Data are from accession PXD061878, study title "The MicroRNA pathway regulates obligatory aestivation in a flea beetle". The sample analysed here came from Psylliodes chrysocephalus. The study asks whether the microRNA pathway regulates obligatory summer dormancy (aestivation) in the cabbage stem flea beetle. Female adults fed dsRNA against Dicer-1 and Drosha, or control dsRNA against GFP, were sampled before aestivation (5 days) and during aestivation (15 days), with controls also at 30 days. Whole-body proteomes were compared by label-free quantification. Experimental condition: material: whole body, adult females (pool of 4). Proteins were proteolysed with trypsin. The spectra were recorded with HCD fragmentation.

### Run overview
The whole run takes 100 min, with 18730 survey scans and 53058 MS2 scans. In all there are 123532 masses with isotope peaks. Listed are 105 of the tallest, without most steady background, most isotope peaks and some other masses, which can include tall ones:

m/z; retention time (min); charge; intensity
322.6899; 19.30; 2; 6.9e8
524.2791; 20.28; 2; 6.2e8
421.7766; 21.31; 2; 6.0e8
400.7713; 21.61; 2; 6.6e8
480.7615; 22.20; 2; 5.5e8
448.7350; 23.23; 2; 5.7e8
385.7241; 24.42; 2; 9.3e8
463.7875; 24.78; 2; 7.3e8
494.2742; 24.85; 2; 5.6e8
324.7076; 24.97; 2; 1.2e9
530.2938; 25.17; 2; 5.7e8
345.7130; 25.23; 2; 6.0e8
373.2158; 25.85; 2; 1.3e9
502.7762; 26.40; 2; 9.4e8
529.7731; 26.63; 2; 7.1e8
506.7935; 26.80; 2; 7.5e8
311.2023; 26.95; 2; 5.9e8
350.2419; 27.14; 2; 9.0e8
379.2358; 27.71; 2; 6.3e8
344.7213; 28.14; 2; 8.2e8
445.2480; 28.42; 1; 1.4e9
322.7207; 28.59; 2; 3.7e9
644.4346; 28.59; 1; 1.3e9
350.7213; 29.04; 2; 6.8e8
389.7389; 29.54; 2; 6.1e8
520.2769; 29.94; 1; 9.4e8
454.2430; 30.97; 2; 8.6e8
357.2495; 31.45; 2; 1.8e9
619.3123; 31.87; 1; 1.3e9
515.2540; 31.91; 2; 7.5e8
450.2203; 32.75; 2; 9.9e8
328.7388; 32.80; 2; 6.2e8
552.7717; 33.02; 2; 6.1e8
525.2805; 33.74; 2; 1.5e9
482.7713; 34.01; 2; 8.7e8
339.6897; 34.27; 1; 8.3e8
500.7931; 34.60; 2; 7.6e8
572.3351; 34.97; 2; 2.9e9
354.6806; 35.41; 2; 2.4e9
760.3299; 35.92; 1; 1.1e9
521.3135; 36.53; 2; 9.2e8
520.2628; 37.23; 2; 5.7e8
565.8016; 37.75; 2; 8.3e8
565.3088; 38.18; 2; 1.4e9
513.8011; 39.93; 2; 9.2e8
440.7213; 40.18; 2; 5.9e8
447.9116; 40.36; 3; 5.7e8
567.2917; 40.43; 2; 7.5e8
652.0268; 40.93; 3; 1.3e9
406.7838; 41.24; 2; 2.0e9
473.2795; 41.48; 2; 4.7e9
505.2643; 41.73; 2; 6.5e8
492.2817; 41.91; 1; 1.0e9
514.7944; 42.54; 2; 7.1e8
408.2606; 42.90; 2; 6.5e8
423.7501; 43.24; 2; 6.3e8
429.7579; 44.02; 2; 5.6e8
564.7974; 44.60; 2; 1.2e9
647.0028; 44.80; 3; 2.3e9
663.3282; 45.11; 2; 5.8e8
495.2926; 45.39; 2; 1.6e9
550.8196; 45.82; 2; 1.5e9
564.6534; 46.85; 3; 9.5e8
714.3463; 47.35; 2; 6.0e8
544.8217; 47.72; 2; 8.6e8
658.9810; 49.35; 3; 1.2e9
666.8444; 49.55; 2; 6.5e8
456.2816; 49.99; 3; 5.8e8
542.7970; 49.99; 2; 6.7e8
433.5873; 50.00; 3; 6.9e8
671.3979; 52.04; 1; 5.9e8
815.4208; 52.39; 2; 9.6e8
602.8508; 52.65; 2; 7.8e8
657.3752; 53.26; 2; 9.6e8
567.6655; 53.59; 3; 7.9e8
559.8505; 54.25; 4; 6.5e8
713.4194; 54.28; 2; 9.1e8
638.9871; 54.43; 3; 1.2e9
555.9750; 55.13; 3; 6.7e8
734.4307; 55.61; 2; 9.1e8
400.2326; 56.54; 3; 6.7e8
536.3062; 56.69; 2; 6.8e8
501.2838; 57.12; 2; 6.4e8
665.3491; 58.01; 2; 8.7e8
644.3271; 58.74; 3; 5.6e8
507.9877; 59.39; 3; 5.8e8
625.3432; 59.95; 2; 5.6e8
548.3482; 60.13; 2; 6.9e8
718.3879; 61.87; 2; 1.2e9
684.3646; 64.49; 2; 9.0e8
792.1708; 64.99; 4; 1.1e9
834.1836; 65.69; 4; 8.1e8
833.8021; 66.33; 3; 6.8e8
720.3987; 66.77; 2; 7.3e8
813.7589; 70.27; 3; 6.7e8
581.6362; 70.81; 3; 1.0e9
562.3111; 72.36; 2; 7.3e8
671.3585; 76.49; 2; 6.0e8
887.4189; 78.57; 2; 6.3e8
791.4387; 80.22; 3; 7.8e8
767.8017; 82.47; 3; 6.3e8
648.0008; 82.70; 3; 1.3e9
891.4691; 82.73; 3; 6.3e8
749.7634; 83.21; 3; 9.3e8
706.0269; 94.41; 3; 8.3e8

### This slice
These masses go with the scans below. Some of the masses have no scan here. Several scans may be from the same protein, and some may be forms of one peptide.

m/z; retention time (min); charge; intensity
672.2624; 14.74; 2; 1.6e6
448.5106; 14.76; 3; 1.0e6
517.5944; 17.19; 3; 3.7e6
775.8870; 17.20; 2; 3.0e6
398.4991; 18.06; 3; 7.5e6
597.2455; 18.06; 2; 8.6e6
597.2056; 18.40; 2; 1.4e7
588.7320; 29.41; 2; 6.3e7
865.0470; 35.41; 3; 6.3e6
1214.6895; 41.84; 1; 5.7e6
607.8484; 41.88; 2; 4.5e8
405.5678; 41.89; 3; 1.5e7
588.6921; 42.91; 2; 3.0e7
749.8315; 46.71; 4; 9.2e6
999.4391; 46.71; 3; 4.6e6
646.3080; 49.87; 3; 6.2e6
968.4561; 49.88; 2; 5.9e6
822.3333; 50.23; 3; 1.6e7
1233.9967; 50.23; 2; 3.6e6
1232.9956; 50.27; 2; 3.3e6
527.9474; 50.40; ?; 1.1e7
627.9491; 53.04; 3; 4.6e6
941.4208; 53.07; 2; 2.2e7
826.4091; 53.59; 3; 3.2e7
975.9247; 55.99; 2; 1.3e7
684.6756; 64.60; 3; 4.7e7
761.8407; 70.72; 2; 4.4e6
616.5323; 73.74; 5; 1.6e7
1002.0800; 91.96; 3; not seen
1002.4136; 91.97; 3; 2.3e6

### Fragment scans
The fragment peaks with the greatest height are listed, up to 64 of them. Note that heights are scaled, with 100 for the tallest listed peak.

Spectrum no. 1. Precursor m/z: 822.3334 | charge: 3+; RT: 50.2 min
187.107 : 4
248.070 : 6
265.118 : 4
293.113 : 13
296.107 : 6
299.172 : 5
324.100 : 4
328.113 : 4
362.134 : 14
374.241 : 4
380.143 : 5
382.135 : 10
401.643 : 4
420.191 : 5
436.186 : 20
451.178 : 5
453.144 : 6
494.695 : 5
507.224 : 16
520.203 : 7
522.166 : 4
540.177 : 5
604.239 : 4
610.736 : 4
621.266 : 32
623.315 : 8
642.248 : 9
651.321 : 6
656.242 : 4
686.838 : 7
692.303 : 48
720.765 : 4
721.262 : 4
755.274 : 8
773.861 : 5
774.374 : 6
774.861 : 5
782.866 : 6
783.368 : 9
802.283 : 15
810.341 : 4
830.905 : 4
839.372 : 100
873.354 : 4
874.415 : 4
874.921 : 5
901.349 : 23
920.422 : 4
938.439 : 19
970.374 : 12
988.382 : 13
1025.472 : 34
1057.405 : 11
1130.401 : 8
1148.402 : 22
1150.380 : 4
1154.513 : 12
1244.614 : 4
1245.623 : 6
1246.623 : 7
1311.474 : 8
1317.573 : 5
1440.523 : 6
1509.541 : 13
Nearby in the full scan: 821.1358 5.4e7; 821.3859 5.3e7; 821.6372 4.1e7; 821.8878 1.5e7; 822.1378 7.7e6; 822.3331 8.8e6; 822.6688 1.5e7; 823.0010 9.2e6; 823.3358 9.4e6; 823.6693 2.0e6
Call: DEHPYC(cam)VSC(cam)YESVFANAC(cam)EK
How sure: confident
Competing matches: none
From: Four and a half LIM domains protein 2 (PSYICH_LOCUS9701, A0A9P0GF47)
Assignments: int VS at 187.107; int SC(cam) at 248.070; int YE-CO at 265.118; int YE at 293.113; int YC(cam)-CO at 296.107; int YC(cam) at 324.100; int YES-H2O at 362.134; int YES at 380.143; b3 at 382.135; b6++ at 401.643; y7++ at 420.191; y3 at 436.186; b7++ at 451.178; int C(cam)YE at 453.144; b8++ at 494.695; y4 at 507.224; int SC(cam)YE at 540.177; y5-NH3 at 604.239; y5 at 621.266; b5 at 642.248; b10++ at 656.242; y6 at 692.303; b11++ at 720.765; b11++ 13C at 721.262; b12-H2O++ at 755.274; b6 at 802.283; y7 at 839.372; a7 at 873.354; b7 at 901.349; y8-H2O at 920.422; y8 at 938.439; b8-H2O at 970.374; b8 at 988.382; y9 at 1025.472; b9-H2O at 1130.401; y10 at 1154.513; b10 at 1311.474; y11 at 1317.573; b11 at 1440.523; b12-H2O at 1509.541

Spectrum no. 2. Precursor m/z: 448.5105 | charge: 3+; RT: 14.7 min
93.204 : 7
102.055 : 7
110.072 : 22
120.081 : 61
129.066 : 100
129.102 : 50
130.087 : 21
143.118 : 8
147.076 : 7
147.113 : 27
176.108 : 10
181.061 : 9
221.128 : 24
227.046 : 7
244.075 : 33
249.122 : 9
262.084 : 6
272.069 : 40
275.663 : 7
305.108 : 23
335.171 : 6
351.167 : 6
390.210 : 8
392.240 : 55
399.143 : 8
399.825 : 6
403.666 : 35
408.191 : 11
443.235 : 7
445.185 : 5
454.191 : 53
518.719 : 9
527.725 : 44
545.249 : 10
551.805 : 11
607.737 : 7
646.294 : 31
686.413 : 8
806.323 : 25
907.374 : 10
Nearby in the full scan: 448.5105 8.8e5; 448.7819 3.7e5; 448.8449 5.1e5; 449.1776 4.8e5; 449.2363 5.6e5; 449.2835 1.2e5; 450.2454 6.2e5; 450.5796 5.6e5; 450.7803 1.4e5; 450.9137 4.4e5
Call: EC(cam)FTC(cam)THC(cam)TK
How sure: confident
Competing matches: none
From: Four and a half LIM domains protein 2 (PSYICH_LOCUS9701, A0A9P0GF47)
Assignments: a1 at 102.055; Imm-H at 110.072; Imm-F at 120.081; y1-H2O at 129.102; y1-NH3 at 130.087; y1 at 147.113; int FT-CO at 221.128; int FT at 249.122; a2 at 262.084; b2-H2O at 272.069; int C(cam)TH at 399.143; y6++ at 403.666; y3 at 408.191; y7-H2O++ at 445.185; y7++ at 454.191; y8-H2O++ at 518.719; y8++ at 527.725; y4 at 545.249; y9++ at 607.737; y5 at 646.294; y6 at 806.323; y7 at 907.374

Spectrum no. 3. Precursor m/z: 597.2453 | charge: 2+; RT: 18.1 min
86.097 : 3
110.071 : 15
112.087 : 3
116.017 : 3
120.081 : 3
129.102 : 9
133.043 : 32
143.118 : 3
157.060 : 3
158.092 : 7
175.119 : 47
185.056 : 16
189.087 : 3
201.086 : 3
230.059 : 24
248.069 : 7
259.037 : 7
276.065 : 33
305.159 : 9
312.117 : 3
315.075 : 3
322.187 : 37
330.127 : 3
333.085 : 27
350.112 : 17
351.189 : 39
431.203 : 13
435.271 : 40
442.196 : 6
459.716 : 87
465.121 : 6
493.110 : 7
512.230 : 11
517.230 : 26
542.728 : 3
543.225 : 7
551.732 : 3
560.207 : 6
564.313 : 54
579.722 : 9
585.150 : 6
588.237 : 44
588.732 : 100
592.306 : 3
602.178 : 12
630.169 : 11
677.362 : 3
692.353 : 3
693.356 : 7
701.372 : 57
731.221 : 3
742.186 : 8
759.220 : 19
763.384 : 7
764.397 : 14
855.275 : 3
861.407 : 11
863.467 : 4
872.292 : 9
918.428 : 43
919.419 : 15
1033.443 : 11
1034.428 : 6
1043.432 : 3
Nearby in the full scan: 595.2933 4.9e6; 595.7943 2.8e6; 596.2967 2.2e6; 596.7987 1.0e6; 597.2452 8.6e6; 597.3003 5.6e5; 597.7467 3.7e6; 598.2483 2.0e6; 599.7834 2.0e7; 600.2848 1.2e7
Call: C(cam)DGC(cam)HEIFR
How sure: confident
Competing matches: none
From: Four and a half LIM domains protein 2 (PSYICH_LOCUS9701, A0A9P0GF47)
Assignments: Imm-L/I at 86.097; Imm-H at 110.071; Imm-R-NH3 at 112.087; Imm-F at 120.081; a1 at 133.043; y1-NH3 at 158.092; y1 at 175.119; a2 at 248.069; b2 at 276.065; y2-NH3 at 305.159; b3-H2O at 315.075; y2 at 322.187; b3 at 333.085; y5++ at 351.189; y6++ at 431.203; y3 at 435.271; y7++ at 459.716; a4 at 465.121; b4 at 493.110; y8++ at 517.230; y4 at 564.313; p-H2O++ at 588.237; p-NH3++ at 588.732; a5 at 602.178; b5 at 630.169; y5 at 701.372; a6 at 731.221; b6 at 759.220; y6 at 861.407; b7 at 872.292; y7 at 918.428; y8 at 1033.443

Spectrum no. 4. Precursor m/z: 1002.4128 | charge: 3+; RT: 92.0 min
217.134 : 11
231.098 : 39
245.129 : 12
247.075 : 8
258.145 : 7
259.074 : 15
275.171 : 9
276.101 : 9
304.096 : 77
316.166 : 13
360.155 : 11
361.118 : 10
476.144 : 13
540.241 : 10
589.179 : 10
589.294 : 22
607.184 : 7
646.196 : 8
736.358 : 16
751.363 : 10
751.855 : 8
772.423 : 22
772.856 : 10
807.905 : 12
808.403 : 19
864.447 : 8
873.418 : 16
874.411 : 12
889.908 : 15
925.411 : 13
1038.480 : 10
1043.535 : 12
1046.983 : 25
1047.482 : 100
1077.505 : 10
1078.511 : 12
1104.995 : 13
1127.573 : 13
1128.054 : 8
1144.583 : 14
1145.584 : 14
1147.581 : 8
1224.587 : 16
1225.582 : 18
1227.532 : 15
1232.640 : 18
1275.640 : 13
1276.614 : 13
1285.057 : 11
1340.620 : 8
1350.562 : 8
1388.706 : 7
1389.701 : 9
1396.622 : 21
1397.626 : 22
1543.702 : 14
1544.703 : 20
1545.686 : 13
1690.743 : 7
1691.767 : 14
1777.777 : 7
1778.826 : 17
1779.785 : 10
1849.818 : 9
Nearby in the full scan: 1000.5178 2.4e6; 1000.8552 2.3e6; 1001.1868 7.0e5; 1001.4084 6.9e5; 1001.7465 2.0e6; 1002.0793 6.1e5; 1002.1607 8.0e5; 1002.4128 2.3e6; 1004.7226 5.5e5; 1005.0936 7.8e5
Call: DGMMDGGMDPFASFFGDFGFHFGGAEQK isolated at M+3
How sure: fairly confident
Competing matches: none
From: J domain-containing protein (PSYICH_LOCUS9212, A0A9P0GFM8)
Assignments: y2-NH3 at 258.145; y2 at 275.171; a3 at 276.101; b3 at 304.096; int PFA at 316.166; int DPF at 360.155; int MDGG at 361.118; b6-H2O at 589.179; y6 at 589.294; b6 at 607.184; b7-H2O at 646.196; y7 at 736.358; y8 at 873.418; y19-NH3++ at 1038.480; y19++ at 1046.983; y19++ 13C at 1047.482; y10 at 1077.505; y10 13C at 1078.511; y11 at 1224.587; y11 13C at 1225.582; y13 at 1396.622; y13 13C at 1397.626; y14 at 1543.702; y14 13C at 1544.703; y15 at 1690.743; y16 at 1777.777

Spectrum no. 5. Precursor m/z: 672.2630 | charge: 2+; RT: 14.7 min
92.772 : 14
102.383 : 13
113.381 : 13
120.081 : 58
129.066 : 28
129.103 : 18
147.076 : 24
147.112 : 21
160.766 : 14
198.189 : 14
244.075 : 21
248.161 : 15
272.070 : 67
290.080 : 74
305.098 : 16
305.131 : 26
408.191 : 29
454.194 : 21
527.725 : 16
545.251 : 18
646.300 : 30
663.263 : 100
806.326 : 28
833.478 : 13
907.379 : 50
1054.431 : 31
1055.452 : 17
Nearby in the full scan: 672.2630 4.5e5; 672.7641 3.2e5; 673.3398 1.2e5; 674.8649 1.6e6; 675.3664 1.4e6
The same neutral mass as scan 2, in a different charge state and at about the same time. Shared peaks include scan 2's y1, y3, y4, y5, y6, y7, y7++ and y8++.
Call: EC(cam)FTC(cam)THC(cam)TK
How sure: confident
Competing matches: none
From: Four and a half LIM domains protein 2 (PSYICH_LOCUS9701, A0A9P0GF47)
Assignments: Imm-F at 120.081; y1-H2O at 129.103; y1 at 147.112; y2 at 248.161; b2-H2O at 272.070; b2 at 290.080; y3 at 408.191; y7++ at 454.194; y8++ at 527.725; y4 at 545.251; y5 at 646.300; p-H2O++ at 663.263; y6 at 806.326; y7 at 907.379; y8 at 1054.431

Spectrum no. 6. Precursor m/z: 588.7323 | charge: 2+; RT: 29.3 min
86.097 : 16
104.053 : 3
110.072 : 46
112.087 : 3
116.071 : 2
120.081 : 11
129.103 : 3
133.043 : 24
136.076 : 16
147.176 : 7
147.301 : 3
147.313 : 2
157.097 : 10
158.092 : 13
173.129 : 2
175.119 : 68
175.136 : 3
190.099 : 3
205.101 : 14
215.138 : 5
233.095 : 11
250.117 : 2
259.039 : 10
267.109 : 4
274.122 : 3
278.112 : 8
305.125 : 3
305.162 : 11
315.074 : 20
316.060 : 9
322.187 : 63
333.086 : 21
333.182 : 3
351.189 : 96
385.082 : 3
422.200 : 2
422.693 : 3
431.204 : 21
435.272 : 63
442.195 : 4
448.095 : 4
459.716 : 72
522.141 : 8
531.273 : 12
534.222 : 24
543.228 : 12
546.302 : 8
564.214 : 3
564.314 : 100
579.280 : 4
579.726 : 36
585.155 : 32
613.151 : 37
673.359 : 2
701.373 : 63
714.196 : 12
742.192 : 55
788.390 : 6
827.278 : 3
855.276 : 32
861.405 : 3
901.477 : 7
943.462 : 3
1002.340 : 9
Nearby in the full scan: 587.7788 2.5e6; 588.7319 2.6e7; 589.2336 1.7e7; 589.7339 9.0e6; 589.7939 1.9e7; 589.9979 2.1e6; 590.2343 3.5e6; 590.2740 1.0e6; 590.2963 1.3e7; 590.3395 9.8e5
Against scan 3, this peptide measures about 17.03 Da lighter. The peaks in common include that scan's y2, y3, y4, y5, y5++, y6, y6++ and y7++. Moved by the same mass: scan 3's b2 to 259.039, b3 to 316.060, b5 to 613.151, b6 to 742.192, b7 to 855.276.
Call: C(pyrocam)DGC(cam)HEIFR
How sure: leaning
Competing matches: none
From: Four and a half LIM domains protein 2 (PSYICH_LOCUS9701, A0A9P0GF47), if the peptide is right
Assignments: Imm-L/I at 86.097; Imm-H at 110.072; Imm-R-NH3 at 112.087; Imm-F at 120.081; Imm-C(cam) at 133.043; y1-NH3 at 158.092; y1 at 175.119; b2 at 259.039; int HE at 267.109; y2-NH3 at 305.162; b3 at 316.060; y2 at 322.187; int DGC(cam) at 333.086; y5++ at 351.189; y6-H2O++ at 422.200; y6-NH3++ at 422.693; y6++ at 431.204; y3 at 435.272; y7++ at 459.716; y4-H2O at 546.302; y4 at 564.314; p-H2O++ at 579.726; a5 at 585.155; b5 at 613.151; y5 at 701.373; a6 at 714.196; b6 at 742.192; a7 at 827.278; b7 at 855.276; y6 at 861.405; b8 at 1002.340

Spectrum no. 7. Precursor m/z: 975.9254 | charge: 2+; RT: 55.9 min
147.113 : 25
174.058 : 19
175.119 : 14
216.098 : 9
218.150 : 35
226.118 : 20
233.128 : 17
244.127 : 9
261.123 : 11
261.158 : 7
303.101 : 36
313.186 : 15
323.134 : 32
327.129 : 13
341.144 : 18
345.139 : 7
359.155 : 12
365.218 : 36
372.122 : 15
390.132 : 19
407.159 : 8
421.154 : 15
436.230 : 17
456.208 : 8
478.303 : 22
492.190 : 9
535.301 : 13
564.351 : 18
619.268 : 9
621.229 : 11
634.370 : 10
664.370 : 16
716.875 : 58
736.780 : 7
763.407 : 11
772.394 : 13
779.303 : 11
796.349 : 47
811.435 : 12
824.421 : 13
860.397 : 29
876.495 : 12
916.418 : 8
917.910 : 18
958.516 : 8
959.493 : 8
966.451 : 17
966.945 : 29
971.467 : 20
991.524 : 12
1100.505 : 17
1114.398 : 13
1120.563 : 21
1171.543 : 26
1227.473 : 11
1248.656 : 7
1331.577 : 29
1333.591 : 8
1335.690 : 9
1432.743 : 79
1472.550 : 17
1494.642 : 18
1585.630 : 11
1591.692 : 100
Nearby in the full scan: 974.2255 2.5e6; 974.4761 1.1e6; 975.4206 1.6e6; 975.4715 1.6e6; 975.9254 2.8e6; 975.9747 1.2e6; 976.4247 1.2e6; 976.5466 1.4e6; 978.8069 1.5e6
Call: DDKPYC(cam)AEC(cam)FGELFAK isolated at M+1
How sure: confident
Competing matches: none
From: Four and a half LIM domains protein 2 (PSYICH_LOCUS9701, A0A9P0GF47)
Assignments: y1 at 147.113; y2 at 218.150; int PY-CO at 233.128; int DK at 244.127; int PY at 261.123; int LF at 261.158; b3-H2O at 341.144; b3 at 359.155; y3 at 365.218; int PYC(cam) at 421.154; b4 at 456.208; y4 at 478.303; int PYC(cam)A at 492.190; b5 at 619.268; int PYC(cam)AE at 621.229; y6 at 664.370; b12++ at 736.780; b6 at 779.303; y13++ at 796.349; y7 at 811.435; y14++ at 860.397; y15++ at 917.910; y8 at 971.467; y9 at 1100.505; y10 at 1171.543; y11 at 1331.577; b12 at 1472.550; y12 at 1494.642; b13 at 1585.630; y13 at 1591.692

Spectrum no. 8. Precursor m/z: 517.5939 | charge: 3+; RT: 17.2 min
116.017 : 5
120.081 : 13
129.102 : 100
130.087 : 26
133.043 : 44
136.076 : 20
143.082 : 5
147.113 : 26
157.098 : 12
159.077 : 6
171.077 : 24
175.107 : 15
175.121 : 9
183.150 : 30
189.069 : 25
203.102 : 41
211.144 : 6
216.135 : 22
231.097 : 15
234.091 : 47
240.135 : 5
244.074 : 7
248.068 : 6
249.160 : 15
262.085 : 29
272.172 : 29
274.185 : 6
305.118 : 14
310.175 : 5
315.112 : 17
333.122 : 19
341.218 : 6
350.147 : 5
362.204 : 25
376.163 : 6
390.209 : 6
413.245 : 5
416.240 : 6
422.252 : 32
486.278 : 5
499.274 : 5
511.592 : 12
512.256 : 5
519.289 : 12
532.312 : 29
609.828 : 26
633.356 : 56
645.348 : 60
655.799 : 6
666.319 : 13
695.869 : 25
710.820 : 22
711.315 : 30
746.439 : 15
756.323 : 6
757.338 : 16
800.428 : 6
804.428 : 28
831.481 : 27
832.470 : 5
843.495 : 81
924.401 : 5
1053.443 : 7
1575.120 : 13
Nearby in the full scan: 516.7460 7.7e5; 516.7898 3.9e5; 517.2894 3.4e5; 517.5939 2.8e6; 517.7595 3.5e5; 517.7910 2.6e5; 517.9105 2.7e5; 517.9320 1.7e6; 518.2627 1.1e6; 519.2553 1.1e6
Call: C(cam)TAC(cam)SKPITGIGGTK
How sure: confident
Competing matches: none
From: Four and a half LIM domains protein 2 (PSYICH_LOCUS9701, A0A9P0GF47)
Assignments: y1-H2O at 129.102; y1-NH3 at 130.087; a1 at 133.043; y1 at 147.113; int TG at 159.077; int PI-CO at 183.150; int PI at 211.144; int SK at 216.135; a2 at 234.091; b2-H2O at 244.074; int C(cam)S at 248.068; b2 at 262.085; b3-H2O at 315.112; b3 at 333.122; y4 at 362.204; int C(cam)SK at 376.163; y9-H2O++ at 413.245; y9++ at 422.252; p-H2O+++ at 511.592; y6 at 532.312; y12++ at 609.828; y7 at 633.356; y13++ at 645.348; y14++ at 695.869; y8 at 746.439; y9 at 843.495
Likely also present: IQEKEEEFENTR (3+, m/z 517.91): y3 at 390.209; y5 at 666.319; y7 at 924.401; y8 at 1053.443

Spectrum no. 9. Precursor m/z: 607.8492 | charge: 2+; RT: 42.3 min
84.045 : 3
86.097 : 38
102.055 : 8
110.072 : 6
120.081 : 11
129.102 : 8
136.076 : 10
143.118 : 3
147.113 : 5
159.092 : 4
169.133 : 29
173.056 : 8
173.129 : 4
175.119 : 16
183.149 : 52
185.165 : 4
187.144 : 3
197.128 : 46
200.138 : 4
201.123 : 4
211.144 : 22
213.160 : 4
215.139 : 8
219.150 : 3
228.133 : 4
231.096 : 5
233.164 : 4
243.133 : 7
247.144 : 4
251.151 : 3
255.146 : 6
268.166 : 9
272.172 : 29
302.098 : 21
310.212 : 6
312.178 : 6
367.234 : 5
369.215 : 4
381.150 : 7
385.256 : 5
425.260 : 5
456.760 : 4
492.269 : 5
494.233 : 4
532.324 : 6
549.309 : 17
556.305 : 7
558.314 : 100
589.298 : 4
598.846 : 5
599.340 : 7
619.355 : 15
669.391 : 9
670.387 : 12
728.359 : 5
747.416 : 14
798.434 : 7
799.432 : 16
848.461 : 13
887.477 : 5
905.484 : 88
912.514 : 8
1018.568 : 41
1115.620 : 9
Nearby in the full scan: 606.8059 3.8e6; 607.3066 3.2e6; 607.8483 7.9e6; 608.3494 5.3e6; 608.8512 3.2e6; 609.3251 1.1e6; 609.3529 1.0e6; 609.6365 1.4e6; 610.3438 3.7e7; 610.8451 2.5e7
Call: VPIGTQSFIPR
How sure: confident
Competing matches: none
From: Four and a half LIM domains protein 2 (PSYICH_LOCUS9701, A0A9P0GF47)
Assignments: Imm-Q-NH3 at 84.045; Imm-L/I at 86.097; Imm-F at 120.081; a2 at 169.133; y1 at 175.119; int PI-CO at 183.149; b2 at 197.128; int PI at 211.144; y2-NH3 at 255.146; int PIG at 268.166; y2 at 272.172; b3 at 310.212; b4 at 367.234; int PIGT at 369.215; y3 at 385.256; y4 at 532.324; y10-H2O++ at 549.309; y10++ at 558.314; p-H2O++ at 598.846; p-NH3++ at 599.340; y5 at 619.355; y6 at 747.416; y7 at 848.461; y8-H2O at 887.477; y8 at 905.484; y9 at 1018.568; y10 at 1115.620

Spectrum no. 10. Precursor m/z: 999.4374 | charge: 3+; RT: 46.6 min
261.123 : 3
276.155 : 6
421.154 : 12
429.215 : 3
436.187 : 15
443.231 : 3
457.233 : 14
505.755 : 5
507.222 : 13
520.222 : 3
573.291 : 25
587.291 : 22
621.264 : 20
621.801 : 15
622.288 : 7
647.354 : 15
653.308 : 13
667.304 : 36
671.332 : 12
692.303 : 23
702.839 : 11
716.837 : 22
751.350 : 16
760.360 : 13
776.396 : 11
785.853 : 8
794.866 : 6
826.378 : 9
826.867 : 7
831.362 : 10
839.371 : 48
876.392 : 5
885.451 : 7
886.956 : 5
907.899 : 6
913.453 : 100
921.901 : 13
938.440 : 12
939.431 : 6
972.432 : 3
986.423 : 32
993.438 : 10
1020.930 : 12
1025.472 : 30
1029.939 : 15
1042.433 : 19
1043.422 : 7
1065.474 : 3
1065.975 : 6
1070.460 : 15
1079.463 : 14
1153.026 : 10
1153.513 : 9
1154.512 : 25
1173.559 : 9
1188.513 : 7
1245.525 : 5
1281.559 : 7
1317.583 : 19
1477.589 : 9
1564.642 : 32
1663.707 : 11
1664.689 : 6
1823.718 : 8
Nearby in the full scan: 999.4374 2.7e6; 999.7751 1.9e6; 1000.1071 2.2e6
Compared with scan 1, this peptide measures about 531.31 Da heavier. Shared peaks include that scan's y4, y5, y6, y7, y8, y9, y10 and y11. Moved by the same mass, divided by the ion's charge: scan 1's b3 to 913.453 (b7 here), b5 to 1173.559 (b9 here), b6++ to 667.304 (b10++ here), b7++ to 716.837 (b11++ here), b8++ to 760.360 (b12++ here).
Call: YVLRDEHPYC(cam)VSC(cam)YESVFANAC(cam)EK
How sure: confident
Competing matches: none
From: Four and a half LIM domains protein 2 (PSYICH_LOCUS9701, A0A9P0GF47)
Assignments: int PY at 261.123; y2 at 276.155; int PYC(cam) at 421.154; y3 at 436.187; b7++ at 457.233; b8++ at 505.755; y4 at 507.222; int PYC(cam)V at 520.222; b9++ at 587.291; y5 at 621.264; b5 at 647.354; b10++ at 667.304; y6 at 692.303; b11++ at 716.837; b12-H2O++ at 751.350; b12++ at 760.360; b6 at 776.396; b13-H2O++ at 831.362; y7 at 839.371; b7 at 913.453; b14++ at 921.901; y8 at 938.440; b15++ at 986.423; p-H2O+++ at 993.438; b16-H2O++ at 1020.930; y9 at 1025.472; b16++ at 1029.939; y17++ at 1042.433; b17-H2O++ at 1070.460; b17++ at 1079.463; y10 at 1154.512; b9 at 1173.559; b19++ at 1188.513; y11 at 1317.583; y12 at 1477.589; y13 at 1564.642; y14 at 1663.707; y15 at 1823.718

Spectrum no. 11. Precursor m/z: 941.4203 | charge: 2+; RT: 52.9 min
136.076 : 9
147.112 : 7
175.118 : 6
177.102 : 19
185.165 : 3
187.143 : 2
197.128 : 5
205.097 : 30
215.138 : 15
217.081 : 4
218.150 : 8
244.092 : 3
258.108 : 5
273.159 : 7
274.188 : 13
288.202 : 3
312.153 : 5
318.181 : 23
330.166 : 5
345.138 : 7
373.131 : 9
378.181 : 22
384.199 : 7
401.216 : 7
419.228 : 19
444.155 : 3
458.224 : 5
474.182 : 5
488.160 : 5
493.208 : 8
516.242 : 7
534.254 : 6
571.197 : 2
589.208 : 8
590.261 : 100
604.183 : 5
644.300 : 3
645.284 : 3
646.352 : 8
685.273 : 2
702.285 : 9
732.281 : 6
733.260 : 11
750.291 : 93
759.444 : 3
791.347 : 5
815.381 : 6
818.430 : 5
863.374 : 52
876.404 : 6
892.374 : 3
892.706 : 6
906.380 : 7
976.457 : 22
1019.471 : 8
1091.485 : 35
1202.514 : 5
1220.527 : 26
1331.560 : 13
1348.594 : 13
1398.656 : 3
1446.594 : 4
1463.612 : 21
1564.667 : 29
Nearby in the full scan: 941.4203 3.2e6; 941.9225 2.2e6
Call: GFITDQEDIIC(cam)PDC(cam)AK
How sure: confident
Competing matches: none
From: Four and a half LIM domains protein 2 (PSYICH_LOCUS9701, A0A9P0GF47)
Assignments: y1 at 147.112; a2 at 177.102; int IT-CO at 187.143; int IT-H2O at 197.128; b2 at 205.097; int IT at 215.138; int TD at 217.081; y2 at 218.150; int DQ at 244.092; int QE at 258.108; int ITD-H2O at 312.153; b3 at 318.181; int ITD at 330.166; int TDQ at 345.138; y3 at 378.181; b4-H2O at 401.216; b4 at 419.228; int PDC(cam)A at 444.155; int ITDQ at 458.224; int TDQE at 474.182; int DQED at 488.160; y4 at 493.208; b5-H2O at 516.242; b5 at 534.254; y5 at 590.261; b6-H2O at 644.300; b6-NH3 at 645.284; y6-H2O at 732.281; y6-NH3 at 733.260; y6 at 750.291; y7 at 863.374; b8 at 906.380; y8 at 976.457; b9 at 1019.471; y9 at 1091.485; y10-H2O at 1202.514; y10 at 1220.527; y11-NH3 at 1331.560; y11 at 1348.594; y12-NH3 at 1446.594; y12 at 1463.612; y13 at 1564.667

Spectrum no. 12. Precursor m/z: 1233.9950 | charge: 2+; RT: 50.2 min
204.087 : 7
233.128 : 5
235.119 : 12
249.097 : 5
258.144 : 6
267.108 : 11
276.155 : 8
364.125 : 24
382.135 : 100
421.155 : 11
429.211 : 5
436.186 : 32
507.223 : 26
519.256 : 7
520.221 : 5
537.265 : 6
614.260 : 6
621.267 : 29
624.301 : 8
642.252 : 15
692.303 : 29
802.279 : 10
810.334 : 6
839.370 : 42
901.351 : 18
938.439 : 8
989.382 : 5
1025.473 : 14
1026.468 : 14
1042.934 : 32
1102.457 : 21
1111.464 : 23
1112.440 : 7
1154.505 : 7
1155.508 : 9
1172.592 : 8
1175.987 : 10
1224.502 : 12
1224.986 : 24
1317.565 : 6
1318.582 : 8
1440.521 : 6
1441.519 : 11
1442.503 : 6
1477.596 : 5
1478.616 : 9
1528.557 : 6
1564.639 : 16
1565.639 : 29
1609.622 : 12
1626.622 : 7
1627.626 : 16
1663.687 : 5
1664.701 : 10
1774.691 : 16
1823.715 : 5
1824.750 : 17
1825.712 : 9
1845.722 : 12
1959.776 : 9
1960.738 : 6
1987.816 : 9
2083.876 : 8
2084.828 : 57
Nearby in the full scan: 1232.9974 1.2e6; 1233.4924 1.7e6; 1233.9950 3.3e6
Call: DEHPYC(cam)VSC(cam)YESVFANAC(cam)EK isolated at M+2
How sure: confident
Competing matches: none
From: Four and a half LIM domains protein 2 (PSYICH_LOCUS9701, A0A9P0GF47)
Assignments: int HP at 235.119; int EH-H2O at 249.097; y2-H2O at 258.144; int EH at 267.108; y2 at 276.155; b3-H2O at 364.125; b3 at 382.135; int PYC(cam) at 421.155; y3 at 436.186; y4 at 507.223; int PYC(cam)V at 520.221; a5 at 614.260; y5 at 621.267; b5 at 642.252; y6 at 692.303; b6 at 802.279; y7 at 839.370; b7 at 901.351; y8 at 938.439; y9 at 1025.473; y9 13C at 1026.468; y18-NH3++ at 1102.457; y10 at 1154.505; y10 13C at 1155.508; y11 at 1317.565; b11 at 1440.521; b11 13C at 1441.519; y12 at 1477.596; y13 at 1564.639; y13 13C at 1565.639; b13 at 1626.622; b13 13C at 1627.626

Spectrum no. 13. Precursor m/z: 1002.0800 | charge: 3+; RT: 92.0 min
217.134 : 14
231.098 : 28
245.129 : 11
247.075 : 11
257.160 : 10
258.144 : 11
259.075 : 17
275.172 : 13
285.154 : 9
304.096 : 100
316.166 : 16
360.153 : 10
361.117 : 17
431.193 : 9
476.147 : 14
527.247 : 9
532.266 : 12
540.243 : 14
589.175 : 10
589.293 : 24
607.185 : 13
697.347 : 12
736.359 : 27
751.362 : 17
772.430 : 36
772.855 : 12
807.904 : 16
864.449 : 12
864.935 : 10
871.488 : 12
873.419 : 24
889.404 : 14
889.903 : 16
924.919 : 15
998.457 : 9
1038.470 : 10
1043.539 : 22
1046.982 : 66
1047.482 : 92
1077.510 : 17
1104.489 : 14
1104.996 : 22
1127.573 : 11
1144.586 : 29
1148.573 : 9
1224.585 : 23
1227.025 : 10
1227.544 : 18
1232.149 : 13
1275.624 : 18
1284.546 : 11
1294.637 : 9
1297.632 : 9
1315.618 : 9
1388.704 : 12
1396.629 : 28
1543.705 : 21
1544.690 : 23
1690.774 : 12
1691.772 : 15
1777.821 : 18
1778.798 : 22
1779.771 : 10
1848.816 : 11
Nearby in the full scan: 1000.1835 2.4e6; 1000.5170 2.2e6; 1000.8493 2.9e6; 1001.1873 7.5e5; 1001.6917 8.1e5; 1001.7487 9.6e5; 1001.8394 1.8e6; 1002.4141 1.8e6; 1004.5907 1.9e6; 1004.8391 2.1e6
Call: DGMMDGGMDPFASFFGDFGFHFGGAEQK isolated at M+2
How sure: confident
Competing matches: none
From: J domain-containing protein (PSYICH_LOCUS9212, A0A9P0GFM8)
Assignments: int PF-CO at 217.134; int PF at 245.129; int MD at 247.075; y2-H2O at 257.160; y2-NH3 at 258.144; y2 at 275.172; b3 at 304.096; int PFA at 316.166; int DPF at 360.153; int MDGG at 361.117; int DPFA at 431.193; y5 at 532.266; b6-H2O at 589.175; y6 at 589.293; b6 at 607.185; y7 at 736.359; y8 at 873.419; y16++ at 889.404; y16++ 13C at 889.903; y17++ at 924.919; y18++ at 998.457; y19-NH3++ at 1038.470; y19++ at 1046.982; y19++ 13C at 1047.482; y10 at 1077.510; y20++ at 1104.489; y20++ 13C at 1104.996; y11 at 1224.585; y23++ at 1227.025; y24++ at 1284.546; y13 at 1396.629; y14 at 1543.705; y15 at 1690.774; y15 13C at 1691.772; y16 at 1777.821; y17 at 1848.816

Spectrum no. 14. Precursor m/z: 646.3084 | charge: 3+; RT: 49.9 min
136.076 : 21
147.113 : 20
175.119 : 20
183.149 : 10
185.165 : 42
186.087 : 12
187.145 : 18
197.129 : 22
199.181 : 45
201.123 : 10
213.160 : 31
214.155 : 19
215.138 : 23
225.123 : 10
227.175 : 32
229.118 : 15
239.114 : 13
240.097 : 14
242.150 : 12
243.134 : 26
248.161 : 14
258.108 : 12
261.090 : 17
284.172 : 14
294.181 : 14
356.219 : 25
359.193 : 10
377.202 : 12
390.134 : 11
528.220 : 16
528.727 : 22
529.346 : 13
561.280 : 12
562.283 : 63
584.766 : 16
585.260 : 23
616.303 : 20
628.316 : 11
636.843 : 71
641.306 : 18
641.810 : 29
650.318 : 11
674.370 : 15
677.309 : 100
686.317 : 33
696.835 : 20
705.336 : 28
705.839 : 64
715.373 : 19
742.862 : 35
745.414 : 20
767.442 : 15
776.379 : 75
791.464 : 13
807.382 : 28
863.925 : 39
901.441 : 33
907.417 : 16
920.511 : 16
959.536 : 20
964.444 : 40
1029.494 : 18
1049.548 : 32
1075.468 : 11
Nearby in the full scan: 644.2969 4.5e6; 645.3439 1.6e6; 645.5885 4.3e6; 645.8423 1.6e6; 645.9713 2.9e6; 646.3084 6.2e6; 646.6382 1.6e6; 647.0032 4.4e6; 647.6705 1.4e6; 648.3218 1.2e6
Call: LLEMEVEQGMVDGQETK isolated at M+1
How sure: confident
Competing matches: none
From: J domain-containing protein (PSYICH_LOCUS9212, A0A9P0GFM8)
Assignments: y1 at 147.113; a2 at 199.181; b2 at 227.175; y2 at 248.161; b3 at 356.219; y3-H2O at 359.193; y3 at 377.202; int EME at 390.134; y5 at 562.283; b5 at 616.303; y6 at 677.309; b6 at 715.373; y7 at 776.379; y8 at 907.417; y9 at 964.444; b9 at 1029.494; y10-NH3 at 1075.468

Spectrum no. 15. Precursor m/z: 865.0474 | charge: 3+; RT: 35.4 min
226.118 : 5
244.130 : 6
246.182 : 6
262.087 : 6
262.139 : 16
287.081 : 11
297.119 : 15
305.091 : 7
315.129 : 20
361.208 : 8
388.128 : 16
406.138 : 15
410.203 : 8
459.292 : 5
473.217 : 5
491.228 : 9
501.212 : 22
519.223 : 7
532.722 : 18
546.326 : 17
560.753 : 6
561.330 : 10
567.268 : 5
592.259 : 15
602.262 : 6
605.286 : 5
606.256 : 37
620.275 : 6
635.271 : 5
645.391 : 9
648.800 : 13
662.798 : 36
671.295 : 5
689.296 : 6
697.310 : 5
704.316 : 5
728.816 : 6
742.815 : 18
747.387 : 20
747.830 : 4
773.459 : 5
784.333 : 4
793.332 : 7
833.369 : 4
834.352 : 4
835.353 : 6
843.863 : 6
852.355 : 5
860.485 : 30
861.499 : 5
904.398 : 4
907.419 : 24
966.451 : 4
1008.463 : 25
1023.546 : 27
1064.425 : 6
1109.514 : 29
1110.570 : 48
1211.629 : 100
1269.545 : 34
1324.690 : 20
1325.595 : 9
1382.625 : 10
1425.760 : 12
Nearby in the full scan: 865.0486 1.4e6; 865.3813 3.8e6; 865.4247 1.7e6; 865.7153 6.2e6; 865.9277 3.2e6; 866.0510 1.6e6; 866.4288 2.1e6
Call: DKHWHEAC(cam)FLC(cam)TTC(cam)GESLVDK
How sure: confident
Competing matches: none
From: Four and a half LIM domains protein 2 (PSYICH_LOCUS9701, A0A9P0GF47)
Assignments: b2-H2O at 226.118; b2 at 244.130; y2 at 262.139; y3 at 361.208; b8++ at 532.722; y5 at 561.330; b4 at 567.268; b9++ at 606.256; y11++ at 635.271; b10++ at 662.798; b5 at 704.316; b11++ at 742.815; y7 at 747.387; b12-H2O++ at 784.333; b12++ at 793.332; b6 at 833.369; b13-NH3++ at 835.353; b13++ at 843.863; b7 at 904.398; y8 at 907.419; y9 at 1008.463; b8 at 1064.425; y10 at 1109.514; y11 at 1269.545; y12 at 1382.625

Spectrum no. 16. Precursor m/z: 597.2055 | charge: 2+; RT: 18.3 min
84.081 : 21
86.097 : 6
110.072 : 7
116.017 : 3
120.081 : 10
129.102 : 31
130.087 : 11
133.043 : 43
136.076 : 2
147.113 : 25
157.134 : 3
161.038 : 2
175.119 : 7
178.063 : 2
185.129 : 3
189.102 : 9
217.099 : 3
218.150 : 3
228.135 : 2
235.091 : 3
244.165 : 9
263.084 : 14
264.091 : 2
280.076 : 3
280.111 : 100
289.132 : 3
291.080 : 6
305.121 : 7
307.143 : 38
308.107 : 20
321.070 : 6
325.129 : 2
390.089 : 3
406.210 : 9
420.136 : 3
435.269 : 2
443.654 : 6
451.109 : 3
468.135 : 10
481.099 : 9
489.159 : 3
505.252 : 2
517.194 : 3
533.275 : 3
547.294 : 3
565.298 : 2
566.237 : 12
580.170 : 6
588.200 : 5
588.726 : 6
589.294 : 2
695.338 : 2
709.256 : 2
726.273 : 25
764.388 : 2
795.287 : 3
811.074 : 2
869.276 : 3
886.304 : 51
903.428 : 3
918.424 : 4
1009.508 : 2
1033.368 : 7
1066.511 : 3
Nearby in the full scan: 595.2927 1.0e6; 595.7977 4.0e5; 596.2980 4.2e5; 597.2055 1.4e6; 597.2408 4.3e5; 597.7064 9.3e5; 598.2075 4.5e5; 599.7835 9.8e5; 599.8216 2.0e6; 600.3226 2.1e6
Call: C(cam)FC(cam)C(cam)C(cam)VC(cam)K
How sure: confident
Competing matches: none
From: Four and a half LIM domains protein 2 (PSYICH_LOCUS9701, A0A9P0GF47)
Assignments: Imm-K-NH3 at 84.081; Imm-F at 120.081; y1-H2O at 129.102; y1-NH3 at 130.087; a1 at 133.043; y1 at 147.113; a2 at 280.111; y2-H2O at 289.132; y2 at 307.143; b2 at 308.107; int C(cam)C(cam) at 321.070; y3 at 406.210; int C(cam)C(cam)V at 420.136; y6++ at 443.654; b3 at 468.135; int C(cam)C(cam)C(cam) at 481.099; y7++ at 517.194; y4 at 566.237; int C(cam)C(cam)C(cam)V at 580.170; p-H2O++ at 588.200; y5-NH3 at 709.256; y5 at 726.273; y6-NH3 at 869.276; y6 at 886.304; y7 at 1033.368

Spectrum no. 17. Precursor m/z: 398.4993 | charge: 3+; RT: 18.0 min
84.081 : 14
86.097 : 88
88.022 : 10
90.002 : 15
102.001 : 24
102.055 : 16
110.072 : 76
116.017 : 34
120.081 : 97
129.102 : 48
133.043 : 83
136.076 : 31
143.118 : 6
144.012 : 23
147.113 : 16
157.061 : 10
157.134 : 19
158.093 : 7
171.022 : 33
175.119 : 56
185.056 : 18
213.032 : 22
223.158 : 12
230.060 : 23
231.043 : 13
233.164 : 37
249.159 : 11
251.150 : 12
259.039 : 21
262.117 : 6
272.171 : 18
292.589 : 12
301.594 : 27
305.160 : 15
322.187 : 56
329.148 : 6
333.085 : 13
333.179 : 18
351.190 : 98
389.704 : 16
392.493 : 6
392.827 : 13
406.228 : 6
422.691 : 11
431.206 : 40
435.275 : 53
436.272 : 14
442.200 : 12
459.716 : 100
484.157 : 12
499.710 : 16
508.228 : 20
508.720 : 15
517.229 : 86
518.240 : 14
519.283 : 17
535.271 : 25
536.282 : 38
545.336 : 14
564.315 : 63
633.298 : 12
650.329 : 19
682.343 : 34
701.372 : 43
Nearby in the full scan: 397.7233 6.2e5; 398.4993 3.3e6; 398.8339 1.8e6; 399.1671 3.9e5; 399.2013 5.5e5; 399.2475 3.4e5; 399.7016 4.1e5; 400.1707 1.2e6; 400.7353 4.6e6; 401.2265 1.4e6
Same neutral mass as scan 3, in a different charge state and at about the same time. Shared peaks include that scan's y2, y3, y4, y5, y5++, y6++, y7++ and y8++.
Call: C(cam)DGC(cam)HEIFR
How sure: confident
Competing matches: none
From: Four and a half LIM domains protein 2 (PSYICH_LOCUS9701, A0A9P0GF47)
Assignments: Imm-L/I at 86.097; Imm-E at 102.055; Imm-H at 110.072; Imm-F at 120.081; a1 at 133.043; y1-NH3 at 158.093; y1 at 175.119; y2-NH3 at 305.160; y2 at 322.187; b3 at 333.085; y5++ at 351.190; p-H2O+++ at 392.493; p-NH3+++ at 392.827; y6-NH3++ at 422.691; y6++ at 431.206; y3 at 435.275; y7++ at 459.716; y8-H2O++ at 508.228; y8-NH3++ at 508.720; y8++ at 517.229; y4 at 564.315; y5 at 701.372

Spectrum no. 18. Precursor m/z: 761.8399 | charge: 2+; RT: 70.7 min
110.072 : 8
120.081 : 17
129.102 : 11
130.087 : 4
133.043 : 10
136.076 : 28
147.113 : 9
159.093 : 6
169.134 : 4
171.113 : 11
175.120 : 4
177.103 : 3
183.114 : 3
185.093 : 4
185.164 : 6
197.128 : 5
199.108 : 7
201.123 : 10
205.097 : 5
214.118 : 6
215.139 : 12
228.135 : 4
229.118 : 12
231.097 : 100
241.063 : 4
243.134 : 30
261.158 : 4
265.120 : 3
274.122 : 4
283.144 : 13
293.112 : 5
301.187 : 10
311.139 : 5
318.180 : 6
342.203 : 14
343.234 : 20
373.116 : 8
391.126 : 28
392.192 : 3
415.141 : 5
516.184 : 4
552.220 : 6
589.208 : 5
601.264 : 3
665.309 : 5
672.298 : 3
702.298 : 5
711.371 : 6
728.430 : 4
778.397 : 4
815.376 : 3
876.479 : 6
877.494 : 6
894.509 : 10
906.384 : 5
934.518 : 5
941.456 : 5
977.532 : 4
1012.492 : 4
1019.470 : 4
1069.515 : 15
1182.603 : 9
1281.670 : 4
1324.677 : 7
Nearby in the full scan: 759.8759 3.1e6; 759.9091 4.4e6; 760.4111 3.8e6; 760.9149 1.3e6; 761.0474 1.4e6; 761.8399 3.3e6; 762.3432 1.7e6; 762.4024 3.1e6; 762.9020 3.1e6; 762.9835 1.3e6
Against scan 11, this peptide measures about 359.16 Da lighter. Shared peaks include that scan's b2, b3, b8 and b9. Shifted by that mass: scan 11's y5 to 231.097 (y2 here), y6 to 391.126 (y3 here).
Call: GFITDQEDIIC(cam)PD
How sure: confident
Competing matches: none
From: Four and a half LIM domains protein 2 (PSYICH_LOCUS9701, A0A9P0GF47)
Assignments: Imm-F at 120.081; Imm-C(cam) at 133.043; a2 at 177.103; b2 at 205.097; y2 at 231.097; b3 at 318.180; int DII at 342.203; y3-H2O at 373.116; y3 at 391.126; b8 at 906.384; b9 at 1019.470

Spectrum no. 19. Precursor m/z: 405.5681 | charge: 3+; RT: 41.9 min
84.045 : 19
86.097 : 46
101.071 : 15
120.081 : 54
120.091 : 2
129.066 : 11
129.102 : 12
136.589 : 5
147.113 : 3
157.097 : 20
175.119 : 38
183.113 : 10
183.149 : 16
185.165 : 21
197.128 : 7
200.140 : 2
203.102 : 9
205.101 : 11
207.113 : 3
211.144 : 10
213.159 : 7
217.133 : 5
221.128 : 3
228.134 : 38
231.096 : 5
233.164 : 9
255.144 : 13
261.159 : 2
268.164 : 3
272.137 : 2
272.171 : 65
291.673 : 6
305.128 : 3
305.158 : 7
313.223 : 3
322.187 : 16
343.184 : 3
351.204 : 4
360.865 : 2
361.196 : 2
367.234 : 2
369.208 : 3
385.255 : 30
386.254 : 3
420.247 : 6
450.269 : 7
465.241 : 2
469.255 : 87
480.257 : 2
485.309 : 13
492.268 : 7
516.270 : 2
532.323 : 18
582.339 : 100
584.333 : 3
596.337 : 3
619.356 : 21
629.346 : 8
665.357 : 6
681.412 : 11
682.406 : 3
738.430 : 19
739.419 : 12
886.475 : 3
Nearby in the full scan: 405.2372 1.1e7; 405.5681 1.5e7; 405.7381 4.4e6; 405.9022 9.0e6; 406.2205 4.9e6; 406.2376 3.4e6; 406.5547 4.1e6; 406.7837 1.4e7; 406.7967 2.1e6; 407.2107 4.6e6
The same neutral mass as scan 9, in a different charge state and at about the same time. Recurring here: that scan's b2, b4, y1, y2, y3, y4 and y5.
Call: VPIGTQSFIPR
How sure: confident
Competing matches: none
From: Four and a half LIM domains protein 2 (PSYICH_LOCUS9701, A0A9P0GF47)
Assignments: Imm-Q-NH3 at 84.045; Imm-L/I at 86.097; Imm-Q at 101.071; Imm-F at 120.081; y2++ at 136.589; y1 at 175.119; b2 at 197.128; y2-NH3 at 255.144; int PIG at 268.164; y2 at 272.171; b4 at 367.234; y3 at 385.255; b5-H2O at 450.269; y4 at 532.323; b6 at 596.337; y5 at 619.356; b7-H2O at 665.357
Likely also present: AGVIFFR (2+, m/z 405.24): b2 at 129.066; b3 at 228.134; y2 at 322.187; y3 at 469.255; y4 at 582.339; y5 at 681.412; y6 at 738.430

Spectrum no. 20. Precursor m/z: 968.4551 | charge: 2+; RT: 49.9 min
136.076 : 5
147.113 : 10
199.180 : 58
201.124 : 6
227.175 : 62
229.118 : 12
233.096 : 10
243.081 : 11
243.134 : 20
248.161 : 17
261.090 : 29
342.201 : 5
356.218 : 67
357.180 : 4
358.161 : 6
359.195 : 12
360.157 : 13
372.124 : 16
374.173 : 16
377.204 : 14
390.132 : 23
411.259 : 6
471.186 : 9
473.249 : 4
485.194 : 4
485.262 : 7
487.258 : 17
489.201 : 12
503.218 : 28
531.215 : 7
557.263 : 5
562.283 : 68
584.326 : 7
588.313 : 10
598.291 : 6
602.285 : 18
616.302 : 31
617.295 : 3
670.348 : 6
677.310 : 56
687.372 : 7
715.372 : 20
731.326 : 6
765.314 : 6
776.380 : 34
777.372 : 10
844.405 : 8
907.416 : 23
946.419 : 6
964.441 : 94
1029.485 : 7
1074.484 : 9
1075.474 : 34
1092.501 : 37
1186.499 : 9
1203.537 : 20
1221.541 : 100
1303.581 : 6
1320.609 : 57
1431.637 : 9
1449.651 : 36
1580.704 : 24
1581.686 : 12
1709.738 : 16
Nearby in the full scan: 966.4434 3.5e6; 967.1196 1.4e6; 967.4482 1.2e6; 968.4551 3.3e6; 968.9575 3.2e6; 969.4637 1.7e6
Call: LLEMEVEQGMVDGQETK
How sure: confident
Competing matches: none
From: J domain-containing protein (PSYICH_LOCUS9212, A0A9P0GFM8)
Assignments: y1 at 147.113; a2 at 199.180; int EV-CO at 201.124; b2 at 227.175; int EV at 229.118; int EM-CO at 233.096; int EM-H2O at 243.081; int LE at 243.134; y2 at 248.161; int EM at 261.090; b3 at 356.218; int VEQ at 357.180; int EVE at 358.161; y3-H2O at 359.195; int MEV at 360.157; int EME-H2O at 372.124; int LEM at 374.173; y3 at 377.204; int EME at 390.132; b4 at 487.258; int EMEV at 489.201; int LEME at 503.218; y5 at 562.283; b5-H2O at 598.291; b5 at 616.302; y6 at 677.310; a6 at 687.372; b6 at 715.372; y7 at 776.380; b7 at 844.405; y8 at 907.416; y9 at 964.441; b9 at 1029.485; y10-H2O at 1074.484; y10-NH3 at 1075.474; y10 at 1092.501; y11-H2O at 1203.537; y11 at 1221.541; y12-NH3 at 1303.581; y12 at 1320.609; b13 at 1431.637; y13 at 1449.651; y14 at 1580.704; y15 at 1709.738

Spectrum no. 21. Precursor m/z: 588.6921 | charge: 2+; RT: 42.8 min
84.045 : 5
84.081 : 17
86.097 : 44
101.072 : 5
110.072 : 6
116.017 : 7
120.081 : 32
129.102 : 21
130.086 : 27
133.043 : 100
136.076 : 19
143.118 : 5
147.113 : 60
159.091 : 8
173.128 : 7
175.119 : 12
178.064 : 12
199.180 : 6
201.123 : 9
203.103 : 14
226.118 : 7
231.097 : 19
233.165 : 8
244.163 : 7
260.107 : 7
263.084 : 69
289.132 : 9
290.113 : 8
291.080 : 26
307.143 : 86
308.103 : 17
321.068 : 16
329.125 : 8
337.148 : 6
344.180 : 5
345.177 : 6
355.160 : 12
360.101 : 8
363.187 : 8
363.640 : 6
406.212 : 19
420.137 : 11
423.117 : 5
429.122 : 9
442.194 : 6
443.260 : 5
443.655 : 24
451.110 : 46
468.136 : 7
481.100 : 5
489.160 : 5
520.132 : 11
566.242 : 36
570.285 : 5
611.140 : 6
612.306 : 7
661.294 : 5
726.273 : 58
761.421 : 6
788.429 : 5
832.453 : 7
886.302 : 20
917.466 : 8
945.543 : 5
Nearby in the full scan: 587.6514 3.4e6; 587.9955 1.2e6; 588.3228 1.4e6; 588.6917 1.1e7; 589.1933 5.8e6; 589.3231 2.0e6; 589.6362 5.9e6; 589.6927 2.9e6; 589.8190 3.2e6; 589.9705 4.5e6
Compared with scan 16, the neutral mass is about 17.03 Da lighter. Recurring here: that scan's y1, y2, y3, y4, y5, y6 and y6++. Moved by the same mass: scan 16's b2 to 291.080, b3 to 451.110.
Call: C(pyrocam)FC(cam)C(cam)C(cam)VC(cam)K
How sure: leaning
Competing matches: none
From: Four and a half LIM domains protein 2 (PSYICH_LOCUS9701, A0A9P0GF47), if the peptide is right
Assignments: Imm-K-NH3 at 84.081; a1 at 116.017; Imm-F at 120.081; y1-H2O at 129.102; y1-NH3 at 130.086; Imm-C(cam) at 133.043; y1 at 147.113; int C(cam)V at 260.107; a2 at 263.084; y2-H2O at 289.132; y2-NH3 at 290.113; b2 at 291.080; y2 at 307.143; int C(cam)C(cam) at 321.068; y5++ at 363.640; y3 at 406.212; int C(cam)C(cam)V at 420.137; a3 at 423.117; y6++ at 443.655; b3 at 451.110; int FC(cam)C(cam) at 468.136; int C(cam)C(cam)C(cam) at 481.100; y4 at 566.242; b4 at 611.140; y5 at 726.273; y6 at 886.302

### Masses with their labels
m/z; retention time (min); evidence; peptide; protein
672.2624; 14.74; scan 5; EC(cam)FTC(cam)THC(cam)TK; Four and a half LIM domains protein 2 (A0A9P0GF47)
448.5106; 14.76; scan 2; EC(cam)FTC(cam)THC(cam)TK; Four and a half LIM domains protein 2 (A0A9P0GF47)
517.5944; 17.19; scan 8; C(cam)TAC(cam)SKPITGIGGTK; Four and a half LIM domains protein 2 (A0A9P0GF47)
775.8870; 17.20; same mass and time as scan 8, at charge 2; C(cam)TAC(cam)SKPITGIGGTK; Four and a half LIM domains protein 2 (A0A9P0GF47)
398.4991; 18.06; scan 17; C(cam)DGC(cam)HEIFR; Four and a half LIM domains protein 2 (A0A9P0GF47)
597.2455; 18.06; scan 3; C(cam)DGC(cam)HEIFR; Four and a half LIM domains protein 2 (A0A9P0GF47)
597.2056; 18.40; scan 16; C(cam)FC(cam)C(cam)C(cam)VC(cam)K; Four and a half LIM domains protein 2 (A0A9P0GF47)
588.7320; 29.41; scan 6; C(pyrocam)DGC(cam)HEIFR (uncertain); Four and a half LIM domains protein 2 (A0A9P0GF47), if the peptide is right
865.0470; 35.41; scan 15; DKHWHEAC(cam)FLC(cam)TTC(cam)GESLVDK; Four and a half LIM domains protein 2 (A0A9P0GF47)
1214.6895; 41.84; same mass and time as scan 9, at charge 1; VPIGTQSFIPR; Four and a half LIM domains protein 2 (A0A9P0GF47)
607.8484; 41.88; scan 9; VPIGTQSFIPR; Four and a half LIM domains protein 2 (A0A9P0GF47)
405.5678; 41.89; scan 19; VPIGTQSFIPR; Four and a half LIM domains protein 2 (A0A9P0GF47)
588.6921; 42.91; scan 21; C(pyrocam)FC(cam)C(cam)C(cam)VC(cam)K (uncertain); Four and a half LIM domains protein 2 (A0A9P0GF47), if the peptide is right
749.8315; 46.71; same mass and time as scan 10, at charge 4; YVLRDEHPYC(cam)VSC(cam)YESVFANAC(cam)EK; Four and a half LIM domains protein 2 (A0A9P0GF47)
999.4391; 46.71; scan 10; YVLRDEHPYC(cam)VSC(cam)YESVFANAC(cam)EK; Four and a half LIM domains protein 2 (A0A9P0GF47)
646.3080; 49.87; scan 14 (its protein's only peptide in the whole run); LLEMEVEQGMVDGQETK isolated at M+1; J domain-containing protein (A0A9P0GFM8) (rests on one peptide)
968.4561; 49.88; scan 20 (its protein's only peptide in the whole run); LLEMEVEQGMVDGQETK; J domain-containing protein (A0A9P0GFM8) (rests on one peptide)
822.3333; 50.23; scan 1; DEHPYC(cam)VSC(cam)YESVFANAC(cam)EK; Four and a half LIM domains protein 2 (A0A9P0GF47)
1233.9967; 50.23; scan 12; DEHPYC(cam)VSC(cam)YESVFANAC(cam)EK isolated at M+2; Four and a half LIM domains protein 2 (A0A9P0GF47)
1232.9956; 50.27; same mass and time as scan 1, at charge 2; DEHPYC(cam)VSC(cam)YESVFANAC(cam)EK; Four and a half LIM domains protein 2 (A0A9P0GF47)
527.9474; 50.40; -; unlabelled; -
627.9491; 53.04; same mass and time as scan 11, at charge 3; GFITDQEDIIC(cam)PDC(cam)AK; Four and a half LIM domains protein 2 (A0A9P0GF47)
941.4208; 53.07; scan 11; GFITDQEDIIC(cam)PDC(cam)AK; Four and a half LIM domains protein 2 (A0A9P0GF47)
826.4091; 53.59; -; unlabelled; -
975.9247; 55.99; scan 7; DDKPYC(cam)AEC(cam)FGELFAK isolated at M+1; Four and a half LIM domains protein 2 (A0A9P0GF47)
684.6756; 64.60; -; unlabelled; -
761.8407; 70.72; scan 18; GFITDQEDIIC(cam)PD; Four and a half LIM domains protein 2 (A0A9P0GF47)
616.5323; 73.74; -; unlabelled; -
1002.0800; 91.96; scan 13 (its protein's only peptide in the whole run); DGMMDGGMDPFASFFGDFGFHFGGAEQK isolated at M+2; J domain-containing protein (A0A9P0GFM8) (rests on one peptide)
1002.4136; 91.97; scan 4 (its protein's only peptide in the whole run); DGMMDGGMDPFASFFGDFGFHFGGAEQK isolated at M+3; J domain-containing protein (A0A9P0GFM8) (rests on one peptide)

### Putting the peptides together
- Scans 1, 2, 3, 5, 7, 8, 9, 10, 11, 12, 15, 16, 17, 18 and 19: 11 peptides of Four and a half LIM domains protein 2 (PSYICH_LOCUS9701, A0A9P0GF47). These scans cover residues 161-184, 200-220, 243-251, 268-286, 326-335, 346-361, 363-377 and 404-419 of its 423 residues. Scans 6 and 21 may belong here too.
- Scans 4, 13, 14 and 20: 2 peptides of J domain-containing protein (PSYICH_LOCUS9212, A0A9P0GFM8). These scans cover residues 94-121 and 203-219 of its 354 residues.